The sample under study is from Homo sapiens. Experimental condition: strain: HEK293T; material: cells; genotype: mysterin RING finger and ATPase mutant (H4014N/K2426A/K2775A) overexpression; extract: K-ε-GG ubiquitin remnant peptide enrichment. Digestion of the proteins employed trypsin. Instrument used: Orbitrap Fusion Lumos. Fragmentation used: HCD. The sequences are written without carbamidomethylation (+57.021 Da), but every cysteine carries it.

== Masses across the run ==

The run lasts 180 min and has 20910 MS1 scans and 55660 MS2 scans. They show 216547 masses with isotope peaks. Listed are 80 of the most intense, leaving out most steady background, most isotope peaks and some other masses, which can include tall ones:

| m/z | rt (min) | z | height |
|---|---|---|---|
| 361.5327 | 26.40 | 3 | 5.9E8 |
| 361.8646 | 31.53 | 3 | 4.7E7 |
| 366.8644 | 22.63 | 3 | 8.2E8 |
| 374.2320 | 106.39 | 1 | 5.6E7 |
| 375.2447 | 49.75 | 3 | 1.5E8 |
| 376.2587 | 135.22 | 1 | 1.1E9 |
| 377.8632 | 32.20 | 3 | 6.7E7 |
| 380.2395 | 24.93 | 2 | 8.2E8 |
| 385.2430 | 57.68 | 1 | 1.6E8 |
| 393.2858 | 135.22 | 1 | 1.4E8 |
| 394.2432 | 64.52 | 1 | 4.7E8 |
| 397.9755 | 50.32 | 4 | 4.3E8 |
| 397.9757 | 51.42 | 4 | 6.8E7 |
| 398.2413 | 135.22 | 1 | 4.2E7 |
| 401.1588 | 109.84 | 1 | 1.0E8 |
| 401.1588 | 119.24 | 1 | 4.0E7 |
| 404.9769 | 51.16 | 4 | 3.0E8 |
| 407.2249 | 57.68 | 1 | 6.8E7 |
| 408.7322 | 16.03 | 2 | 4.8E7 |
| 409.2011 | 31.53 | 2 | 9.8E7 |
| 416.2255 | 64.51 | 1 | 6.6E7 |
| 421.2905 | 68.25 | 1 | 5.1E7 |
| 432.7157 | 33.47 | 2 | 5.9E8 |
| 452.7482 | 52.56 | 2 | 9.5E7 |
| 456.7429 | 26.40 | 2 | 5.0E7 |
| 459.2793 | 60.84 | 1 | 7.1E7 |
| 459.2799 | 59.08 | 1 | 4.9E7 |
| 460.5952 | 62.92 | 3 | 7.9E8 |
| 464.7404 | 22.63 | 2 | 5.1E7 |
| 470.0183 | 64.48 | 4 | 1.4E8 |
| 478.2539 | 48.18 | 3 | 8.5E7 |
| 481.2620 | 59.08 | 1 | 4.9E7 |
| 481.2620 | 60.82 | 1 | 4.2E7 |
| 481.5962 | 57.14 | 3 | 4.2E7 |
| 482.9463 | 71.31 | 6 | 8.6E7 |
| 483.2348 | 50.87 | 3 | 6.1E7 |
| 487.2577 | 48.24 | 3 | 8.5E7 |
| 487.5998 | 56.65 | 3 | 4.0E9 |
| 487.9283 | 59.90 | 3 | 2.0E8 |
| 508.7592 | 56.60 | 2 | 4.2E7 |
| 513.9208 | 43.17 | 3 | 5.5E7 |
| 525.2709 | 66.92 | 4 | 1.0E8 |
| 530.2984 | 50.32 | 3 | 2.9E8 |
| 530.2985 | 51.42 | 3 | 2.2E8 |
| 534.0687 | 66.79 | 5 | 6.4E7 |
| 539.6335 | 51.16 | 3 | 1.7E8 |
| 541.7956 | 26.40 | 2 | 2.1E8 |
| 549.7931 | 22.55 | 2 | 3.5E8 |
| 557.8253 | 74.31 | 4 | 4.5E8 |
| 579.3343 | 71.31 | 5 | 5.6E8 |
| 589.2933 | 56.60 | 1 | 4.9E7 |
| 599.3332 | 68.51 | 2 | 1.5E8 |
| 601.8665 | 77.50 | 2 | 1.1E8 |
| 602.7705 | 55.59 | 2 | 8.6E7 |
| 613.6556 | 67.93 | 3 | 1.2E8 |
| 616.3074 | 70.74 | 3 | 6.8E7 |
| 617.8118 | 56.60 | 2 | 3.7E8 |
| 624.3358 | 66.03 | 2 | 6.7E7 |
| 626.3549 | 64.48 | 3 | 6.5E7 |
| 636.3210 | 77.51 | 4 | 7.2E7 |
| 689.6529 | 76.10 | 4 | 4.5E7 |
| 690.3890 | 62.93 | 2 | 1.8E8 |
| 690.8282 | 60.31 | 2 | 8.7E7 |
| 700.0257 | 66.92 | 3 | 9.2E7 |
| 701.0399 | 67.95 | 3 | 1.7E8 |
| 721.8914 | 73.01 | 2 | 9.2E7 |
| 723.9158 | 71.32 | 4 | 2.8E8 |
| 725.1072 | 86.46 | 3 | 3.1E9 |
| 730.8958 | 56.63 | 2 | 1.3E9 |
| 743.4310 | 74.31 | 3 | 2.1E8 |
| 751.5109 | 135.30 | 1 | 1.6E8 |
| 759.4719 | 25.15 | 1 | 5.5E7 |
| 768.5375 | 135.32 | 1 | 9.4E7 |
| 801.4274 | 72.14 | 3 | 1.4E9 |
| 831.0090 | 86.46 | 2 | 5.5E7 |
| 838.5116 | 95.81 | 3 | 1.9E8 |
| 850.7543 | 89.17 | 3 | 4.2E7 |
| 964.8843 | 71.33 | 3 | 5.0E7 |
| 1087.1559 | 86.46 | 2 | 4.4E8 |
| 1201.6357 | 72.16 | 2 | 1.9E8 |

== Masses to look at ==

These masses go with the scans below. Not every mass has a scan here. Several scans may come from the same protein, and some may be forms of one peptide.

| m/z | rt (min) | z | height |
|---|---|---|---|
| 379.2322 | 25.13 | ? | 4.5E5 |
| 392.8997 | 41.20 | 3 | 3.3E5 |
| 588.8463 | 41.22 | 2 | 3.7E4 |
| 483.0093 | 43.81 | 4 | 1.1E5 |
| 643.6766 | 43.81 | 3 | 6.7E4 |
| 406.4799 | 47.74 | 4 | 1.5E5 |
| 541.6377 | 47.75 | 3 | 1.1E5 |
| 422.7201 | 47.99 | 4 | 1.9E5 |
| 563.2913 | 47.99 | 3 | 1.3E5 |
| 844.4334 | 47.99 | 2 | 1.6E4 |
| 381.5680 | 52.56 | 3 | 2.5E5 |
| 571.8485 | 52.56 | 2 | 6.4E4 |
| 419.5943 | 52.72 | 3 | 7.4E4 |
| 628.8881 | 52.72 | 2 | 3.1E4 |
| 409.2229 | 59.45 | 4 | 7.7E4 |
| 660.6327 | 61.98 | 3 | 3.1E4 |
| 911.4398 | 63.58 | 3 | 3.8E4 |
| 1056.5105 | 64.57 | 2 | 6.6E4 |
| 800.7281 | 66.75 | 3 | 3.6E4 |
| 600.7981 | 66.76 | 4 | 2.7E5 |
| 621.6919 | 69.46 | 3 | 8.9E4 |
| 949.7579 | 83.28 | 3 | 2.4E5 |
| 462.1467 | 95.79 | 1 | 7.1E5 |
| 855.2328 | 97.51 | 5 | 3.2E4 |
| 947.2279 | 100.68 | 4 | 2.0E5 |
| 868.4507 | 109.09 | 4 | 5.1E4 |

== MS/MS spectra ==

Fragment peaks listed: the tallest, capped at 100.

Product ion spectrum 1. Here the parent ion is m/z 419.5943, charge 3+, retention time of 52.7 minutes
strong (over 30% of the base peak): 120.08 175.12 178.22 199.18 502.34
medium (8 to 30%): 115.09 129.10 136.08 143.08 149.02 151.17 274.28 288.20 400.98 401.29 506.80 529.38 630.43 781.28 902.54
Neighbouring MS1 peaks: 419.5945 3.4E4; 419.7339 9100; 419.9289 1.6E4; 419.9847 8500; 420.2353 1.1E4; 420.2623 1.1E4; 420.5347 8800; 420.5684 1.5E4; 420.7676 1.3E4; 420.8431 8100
Peaks accounted for: 502.34: y4, 199.18: a2, 175.12: y1, 288.20: y2, 506.80: y8-H2O(2+), 902.54: y7, 401.29: y3
Top candidate: LLQSAK[+114.0429]TILR, high, 99%
Source protein: Eukaryotic elongation factor 2 kinase (EEF2K, O00418)

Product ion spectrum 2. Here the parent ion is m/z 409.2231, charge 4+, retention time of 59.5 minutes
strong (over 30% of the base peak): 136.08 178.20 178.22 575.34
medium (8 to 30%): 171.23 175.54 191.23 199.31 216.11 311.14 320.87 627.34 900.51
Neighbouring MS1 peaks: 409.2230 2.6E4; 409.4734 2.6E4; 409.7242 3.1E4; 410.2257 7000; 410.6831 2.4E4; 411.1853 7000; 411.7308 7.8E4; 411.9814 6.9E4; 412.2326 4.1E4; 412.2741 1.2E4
Peaks accounted for: 136.08: Imm-Y, 627.34: y5, 311.14: b2
Top candidate: YFQLK[+114.0429]NVTEHLK, low, 60%
Source protein: Zinc finger MYM-type protein 4 (ZMYM4, Q5VZL5), if the peptide is right

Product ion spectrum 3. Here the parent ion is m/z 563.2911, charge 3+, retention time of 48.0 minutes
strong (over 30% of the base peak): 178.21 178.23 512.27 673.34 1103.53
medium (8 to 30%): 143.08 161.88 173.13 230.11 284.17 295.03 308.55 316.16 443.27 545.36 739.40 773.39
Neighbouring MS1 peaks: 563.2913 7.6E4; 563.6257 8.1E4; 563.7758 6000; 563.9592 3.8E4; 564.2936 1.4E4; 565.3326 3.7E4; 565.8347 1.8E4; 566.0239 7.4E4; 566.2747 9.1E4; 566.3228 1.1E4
Peaks accounted for: 512.27: y4, 673.34: y10(2+), 1103.53: y9, 284.17: y2, 143.08: b2, 230.11: b3, 773.39: y12(2+), 739.40: y6
Top candidate: AASLK[+114.0429]SNYNLPMHK, high, 99%
Source protein: Large ribosomal subunit protein uL4 (RPL4, P36578)

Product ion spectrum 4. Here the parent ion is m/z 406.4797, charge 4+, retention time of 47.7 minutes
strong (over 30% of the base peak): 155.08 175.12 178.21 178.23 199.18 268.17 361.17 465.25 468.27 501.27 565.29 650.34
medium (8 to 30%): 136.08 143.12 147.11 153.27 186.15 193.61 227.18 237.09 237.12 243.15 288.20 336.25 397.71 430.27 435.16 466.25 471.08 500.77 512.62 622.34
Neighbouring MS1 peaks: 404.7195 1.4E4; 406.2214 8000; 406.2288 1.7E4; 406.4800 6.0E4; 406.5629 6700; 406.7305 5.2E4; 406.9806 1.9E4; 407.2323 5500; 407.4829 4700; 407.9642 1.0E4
Peaks accounted for: 650.34: y11(2+), 199.18: a2, 155.08: int. PG, 465.25: y7(2+), 565.29: y9(2+), 468.27: y4-NH3, 268.17: int. LPG, 175.12: y1, 500.77: y8(2+), 227.18: b2, 466.25: y12(3+), 243.15: y4(2+)
Top candidate: LLPGLEADSK[+114.0429]PGRR, high, 99%
Source protein: Dynein axonemal assembly factor 5 (DNAAF5, Q86Y56)

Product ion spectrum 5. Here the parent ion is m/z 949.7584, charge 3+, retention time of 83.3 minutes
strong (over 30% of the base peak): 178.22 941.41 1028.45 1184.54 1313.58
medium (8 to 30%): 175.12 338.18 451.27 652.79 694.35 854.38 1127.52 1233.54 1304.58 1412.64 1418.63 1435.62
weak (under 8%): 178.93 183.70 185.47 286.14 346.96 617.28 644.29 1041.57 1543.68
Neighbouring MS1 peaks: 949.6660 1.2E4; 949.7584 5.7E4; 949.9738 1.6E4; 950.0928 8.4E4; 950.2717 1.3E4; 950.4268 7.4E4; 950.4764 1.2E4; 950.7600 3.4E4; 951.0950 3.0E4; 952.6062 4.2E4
Peaks accounted for: 1028.45: y8, 1184.54: y10, 1313.58: y11, 941.41: y7, 1304.58: b11, 652.79: b11(2+), 854.38: y6, 1412.64: y12, 1435.62: b12, 1127.52: y9, 694.35: y5, 175.12: y1, 1233.54: b10, 451.27: y3, 338.18: y2, 286.14: int. VEG, 1543.68: y13, 617.28: b10(2+), 644.29: b11-NH3(2+)
Top candidate: DK[+114.0429]AQETMDSLAMVEGVSSCQDLYR, high, 99%
Source protein: Dynein axonemal assembly factor 5 (DNAAF5, Q86Y56)

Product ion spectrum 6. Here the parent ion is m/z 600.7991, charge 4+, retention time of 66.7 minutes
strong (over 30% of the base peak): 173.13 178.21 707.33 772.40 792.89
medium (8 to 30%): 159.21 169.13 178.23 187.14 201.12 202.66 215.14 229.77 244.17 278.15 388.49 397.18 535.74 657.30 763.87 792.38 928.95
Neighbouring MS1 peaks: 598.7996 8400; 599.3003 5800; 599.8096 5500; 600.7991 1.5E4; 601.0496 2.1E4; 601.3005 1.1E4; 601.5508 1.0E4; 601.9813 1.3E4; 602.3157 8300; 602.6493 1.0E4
Peaks accounted for: 707.33: y11(2+), 173.13: a2, 792.89: y13(2+) M+1, 792.38: y13(2+), 535.74: y8(2+), 201.12: b2, 928.95: y15(2+), 278.15: y2, 763.87: y12(2+)
Top candidate: SLTK[+114.0429]CIGITIETRPDYCMK, fairly high, 90%
Source protein: Elongator complex protein 3 (ELP3, Q9H9T3)

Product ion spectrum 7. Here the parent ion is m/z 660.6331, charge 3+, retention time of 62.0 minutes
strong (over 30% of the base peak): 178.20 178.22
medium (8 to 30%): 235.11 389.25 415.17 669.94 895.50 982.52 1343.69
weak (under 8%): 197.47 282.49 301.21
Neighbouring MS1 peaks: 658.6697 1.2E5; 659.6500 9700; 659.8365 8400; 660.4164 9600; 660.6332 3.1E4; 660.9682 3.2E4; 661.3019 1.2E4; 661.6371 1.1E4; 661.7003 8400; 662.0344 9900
Peaks accounted for: 235.11: a2, 982.52: y7, 895.50: y6, 389.25: y2
Top candidate: DFCSQSCLSTYELK[+114.0429]K, low, 55%
Source protein: Zinc finger MYM-type protein 4 (ZMYM4, Q5VZL5), if the peptide is right

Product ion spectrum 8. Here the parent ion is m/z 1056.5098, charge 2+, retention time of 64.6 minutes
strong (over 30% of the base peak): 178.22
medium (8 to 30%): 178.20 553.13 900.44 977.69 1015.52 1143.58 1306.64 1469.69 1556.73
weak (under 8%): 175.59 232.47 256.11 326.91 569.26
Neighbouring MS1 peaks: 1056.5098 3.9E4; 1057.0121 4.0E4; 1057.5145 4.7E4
Peaks accounted for: 1556.73: y12, 1306.64: y10, 1015.52: y8, 1143.58: y9
Top candidate: GANAK[+114.0429]SYYQSSVQYLYR, fairly high, 90%
Source protein: Dynein axonemal assembly factor 5 (DNAAF5, Q86Y56)

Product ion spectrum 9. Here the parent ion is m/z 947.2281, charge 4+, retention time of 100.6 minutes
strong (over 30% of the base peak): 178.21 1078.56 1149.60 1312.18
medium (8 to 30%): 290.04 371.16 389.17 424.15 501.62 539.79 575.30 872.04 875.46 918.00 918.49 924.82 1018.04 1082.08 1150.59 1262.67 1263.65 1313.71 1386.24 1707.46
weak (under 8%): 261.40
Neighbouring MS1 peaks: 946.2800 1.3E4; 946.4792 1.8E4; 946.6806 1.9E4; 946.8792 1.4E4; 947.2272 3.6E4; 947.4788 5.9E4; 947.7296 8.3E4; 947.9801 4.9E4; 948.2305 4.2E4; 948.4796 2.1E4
Peaks accounted for: 1078.56: y9, 1312.18: y22(2+), 1149.60: y10, 539.79: y9(2+), 1082.08: y18(2+), 1263.65: y21(2+), 1262.67: y11, 371.16: b4-H2O, 389.17: b4, 575.30: y10(2+)
Top candidate: ATDTINSQGQFPSYLETVTK[+114.0429]DILAPNLQWHAGR, low, 60%
Source protein: Dynein axonemal assembly factor 5 (DNAAF5, Q86Y56), if the peptide is right

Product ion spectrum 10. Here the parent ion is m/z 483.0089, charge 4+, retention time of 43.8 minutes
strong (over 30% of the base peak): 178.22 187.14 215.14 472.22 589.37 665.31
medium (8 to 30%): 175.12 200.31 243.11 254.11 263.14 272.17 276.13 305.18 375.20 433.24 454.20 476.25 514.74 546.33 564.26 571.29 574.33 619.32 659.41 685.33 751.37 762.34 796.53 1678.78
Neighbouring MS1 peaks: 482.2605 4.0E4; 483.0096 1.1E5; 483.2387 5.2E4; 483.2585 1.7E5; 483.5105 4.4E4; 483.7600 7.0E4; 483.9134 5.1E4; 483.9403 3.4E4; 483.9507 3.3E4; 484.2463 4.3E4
Peaks accounted for: 472.22: b4, 659.41: y6, 546.33: y5, 571.29: b5, 305.18: y3, 454.20: b4-H2O, 433.24: y4, 685.33: b6
Top candidate: ERDAVNQNTK[+114.0429]LLQSAK, high, 99%
Source protein: Eukaryotic elongation factor 2 kinase (EEF2K, O00418)

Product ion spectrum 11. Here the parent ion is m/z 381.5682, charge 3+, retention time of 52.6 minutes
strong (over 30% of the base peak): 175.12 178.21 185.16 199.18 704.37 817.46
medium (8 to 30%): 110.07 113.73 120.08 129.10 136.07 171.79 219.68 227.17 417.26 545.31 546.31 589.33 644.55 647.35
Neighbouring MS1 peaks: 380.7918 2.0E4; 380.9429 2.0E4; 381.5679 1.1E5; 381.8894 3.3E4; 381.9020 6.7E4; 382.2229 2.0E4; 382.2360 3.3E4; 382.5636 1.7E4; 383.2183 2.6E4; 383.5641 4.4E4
Peaks accounted for: 175.12: y1, 704.37: y5, 199.18: a2, 817.46: y6, 589.33: y4, 417.26: y2, 227.17: b2
Top candidate: LLVLDATK[+114.0429]R, high, 99%
Source protein: 3-phosphoinositide-dependent protein kinase 1 (PDPK1, O15530) (or a close relative)

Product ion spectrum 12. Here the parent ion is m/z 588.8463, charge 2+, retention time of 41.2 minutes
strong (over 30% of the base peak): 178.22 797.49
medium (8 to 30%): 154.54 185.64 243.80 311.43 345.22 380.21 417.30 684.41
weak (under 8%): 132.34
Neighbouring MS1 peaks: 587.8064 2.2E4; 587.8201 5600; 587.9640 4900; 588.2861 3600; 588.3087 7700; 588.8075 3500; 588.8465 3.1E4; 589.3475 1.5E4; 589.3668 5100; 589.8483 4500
Peaks accounted for: 797.49: y7, 380.21: b2, 684.41: y6
Top candidate: K[+114.0429]HIGPLLER, fairly high, 90%
Source protein: Dynein axonemal assembly factor 5 (DNAAF5, Q86Y56)

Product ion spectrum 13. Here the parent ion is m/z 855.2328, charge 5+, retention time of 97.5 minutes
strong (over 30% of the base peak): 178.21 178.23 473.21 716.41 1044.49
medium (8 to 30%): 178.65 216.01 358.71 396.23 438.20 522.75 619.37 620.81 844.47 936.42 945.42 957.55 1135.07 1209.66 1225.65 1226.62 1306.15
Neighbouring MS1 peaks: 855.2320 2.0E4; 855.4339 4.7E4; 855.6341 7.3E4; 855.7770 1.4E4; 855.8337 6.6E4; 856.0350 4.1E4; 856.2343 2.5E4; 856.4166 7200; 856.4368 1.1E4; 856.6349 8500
Peaks accounted for: 716.41: y6, 1044.49: b9, 473.21: b8(2+), 945.42: b8, 844.47: y7, 358.71: y6(2+), 957.55: y8, 619.37: y5, 522.75: b9(2+), 1135.07: b19(2+), 620.81: b11(2+)
Top candidate: NHDHQEIAVPVANLK[+114.0429]LSCQPMLSLDDFQLQPPVTFR, low, 60%
Source protein: Nucleoplasmin-3 (NPM3, O75607), if the peptide is right

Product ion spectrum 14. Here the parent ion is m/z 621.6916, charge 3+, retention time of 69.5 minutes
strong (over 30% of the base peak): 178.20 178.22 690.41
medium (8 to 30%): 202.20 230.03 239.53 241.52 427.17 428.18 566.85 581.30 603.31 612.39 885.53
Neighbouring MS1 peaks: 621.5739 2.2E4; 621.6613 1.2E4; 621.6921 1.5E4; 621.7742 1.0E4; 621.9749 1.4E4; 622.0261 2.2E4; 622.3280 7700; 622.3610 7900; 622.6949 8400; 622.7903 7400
Peaks accounted for: 690.41: y11(2+), 612.39: y5, 581.30: b6
Top candidate: GLQGQPPALFK[+114.0429]PQLVR, low, 60%
Source protein: AP-5 complex subunit beta-1 (AP5B1, Q2VPB7), if the peptide is right

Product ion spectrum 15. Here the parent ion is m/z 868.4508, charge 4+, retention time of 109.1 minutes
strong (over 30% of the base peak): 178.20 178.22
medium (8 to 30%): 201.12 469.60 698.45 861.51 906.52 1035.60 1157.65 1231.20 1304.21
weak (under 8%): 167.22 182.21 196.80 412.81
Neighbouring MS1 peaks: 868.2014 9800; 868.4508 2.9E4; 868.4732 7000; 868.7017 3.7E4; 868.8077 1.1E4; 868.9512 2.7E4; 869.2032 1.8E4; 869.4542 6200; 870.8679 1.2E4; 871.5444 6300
Peaks accounted for: 698.45: y6, 1035.60: y17(2+), 1304.21: y21(2+), 201.12: a2, 861.51: y7
Top candidate: DIEQFTEFFENPAFRPDGLK[+114.0429]LYPTLVIR as its M+1 isotope, low, 60%
Source protein: Elongator complex protein 3 (ELP3, Q9H9T3), if the peptide is right

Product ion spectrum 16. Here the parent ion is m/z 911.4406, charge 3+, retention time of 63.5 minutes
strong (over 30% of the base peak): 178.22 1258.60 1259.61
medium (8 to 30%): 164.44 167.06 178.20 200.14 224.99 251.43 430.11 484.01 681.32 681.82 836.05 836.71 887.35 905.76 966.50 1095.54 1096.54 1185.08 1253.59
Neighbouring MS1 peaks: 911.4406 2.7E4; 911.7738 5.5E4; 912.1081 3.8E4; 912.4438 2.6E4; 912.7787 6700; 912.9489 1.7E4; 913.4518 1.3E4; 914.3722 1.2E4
Peaks accounted for: 1259.61: y9 M+1, 1258.60: y9, 905.76: p-NH3(3+), 1096.54: y8 M+1, 966.50: y7, 1095.54: y8, 200.14: a2, 681.82: b13(2+) M+1, 681.32: b13(2+)
Top candidate: NLHDALSGHTSNNIYEAVK[+114.0429]YSER, low, 60%
Source protein: Elongator complex protein 3 (ELP3, Q9H9T3), if the peptide is right

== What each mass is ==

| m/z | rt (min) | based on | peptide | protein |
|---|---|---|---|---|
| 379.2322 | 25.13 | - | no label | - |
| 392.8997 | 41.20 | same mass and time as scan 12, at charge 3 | K[+114.0429]HIGPLLER | DNAAF5 |
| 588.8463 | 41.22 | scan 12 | K[+114.0429]HIGPLLER | DNAAF5 |
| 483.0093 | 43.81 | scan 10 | ERDAVNQNTK[+114.0429]LLQSAK | EEF2K |
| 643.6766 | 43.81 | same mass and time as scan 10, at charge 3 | ERDAVNQNTK[+114.0429]LLQSAK | EEF2K |
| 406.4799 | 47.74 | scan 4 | LLPGLEADSK[+114.0429]PGRR | DNAAF5 |
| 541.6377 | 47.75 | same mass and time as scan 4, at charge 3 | LLPGLEADSK[+114.0429]PGRR | DNAAF5 |
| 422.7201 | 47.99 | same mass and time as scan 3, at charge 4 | AASLK[+114.0429]SNYNLPMHK | RPL4 |
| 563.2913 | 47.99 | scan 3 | AASLK[+114.0429]SNYNLPMHK | RPL4 |
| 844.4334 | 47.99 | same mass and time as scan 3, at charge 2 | AASLK[+114.0429]SNYNLPMHK | RPL4 |
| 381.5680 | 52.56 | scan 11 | LLVLDATK[+114.0429]R | PDPK1 (or a close relative) |
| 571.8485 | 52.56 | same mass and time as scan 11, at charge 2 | LLVLDATK[+114.0429]R | PDPK1 (or a close relative) |
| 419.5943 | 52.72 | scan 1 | LLQSAK[+114.0429]TILR | EEF2K |
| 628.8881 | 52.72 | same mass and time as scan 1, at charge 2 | LLQSAK[+114.0429]TILR | EEF2K |
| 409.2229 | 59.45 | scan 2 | YFQLK[+114.0429]NVTEHLK (uncertain) | ZMYM4, if the peptide is right |
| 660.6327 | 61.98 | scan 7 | DFCSQSCLSTYELK[+114.0429]K (uncertain) | ZMYM4, if the peptide is right |
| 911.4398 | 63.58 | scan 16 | NLHDALSGHTSNNIYEAVK[+114.0429]YSER (uncertain) | ELP3, if the peptide is right |
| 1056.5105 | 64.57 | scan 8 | GANAK[+114.0429]SYYQSSVQYLYR | DNAAF5 |
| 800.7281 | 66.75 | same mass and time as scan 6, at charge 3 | SLTK[+114.0429]CIGITIETRPDYCMK | ELP3 |
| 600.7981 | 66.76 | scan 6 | SLTK[+114.0429]CIGITIETRPDYCMK | ELP3 |
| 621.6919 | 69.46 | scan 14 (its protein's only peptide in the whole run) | GLQGQPPALFK[+114.0429]PQLVR (uncertain) | AP5B1, if the peptide is right (rests on one peptide) |
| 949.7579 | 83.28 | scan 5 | DK[+114.0429]AQETMDSLAMVEGVSSCQDLYR | DNAAF5 |
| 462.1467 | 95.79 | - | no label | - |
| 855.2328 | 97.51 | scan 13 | NHDHQEIAVPVANLK[+114.0429]LSCQPMLSLDDFQLQPPVTFR (uncertain) | NPM3, if the peptide is right |
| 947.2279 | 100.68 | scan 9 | ATDTINSQGQFPSYLETVTK[+114.0429]DILAPNLQWHAGR (uncertain) | DNAAF5, if the peptide is right |
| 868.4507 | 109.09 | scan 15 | DIEQFTEFFENPAFRPDGLK[+114.0429]LYPTLVIR as its M+1 isotope (uncertain) | ELP3, if the peptide is right |

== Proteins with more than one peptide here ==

- Scans 1 and 10: 2 peptides of Eukaryotic elongation factor 2 kinase (EEF2K, O00418). These scans cover residues 332-351 of its 725 residues.
- Scans 4, 5, 8 and 12: 4 peptides of Dynein axonemal assembly factor 5 (DNAAF5, Q86Y56). These scans cover residues 34-47, 537-569 and 776-792 of its 855 residues. Scan 9 may belong here too.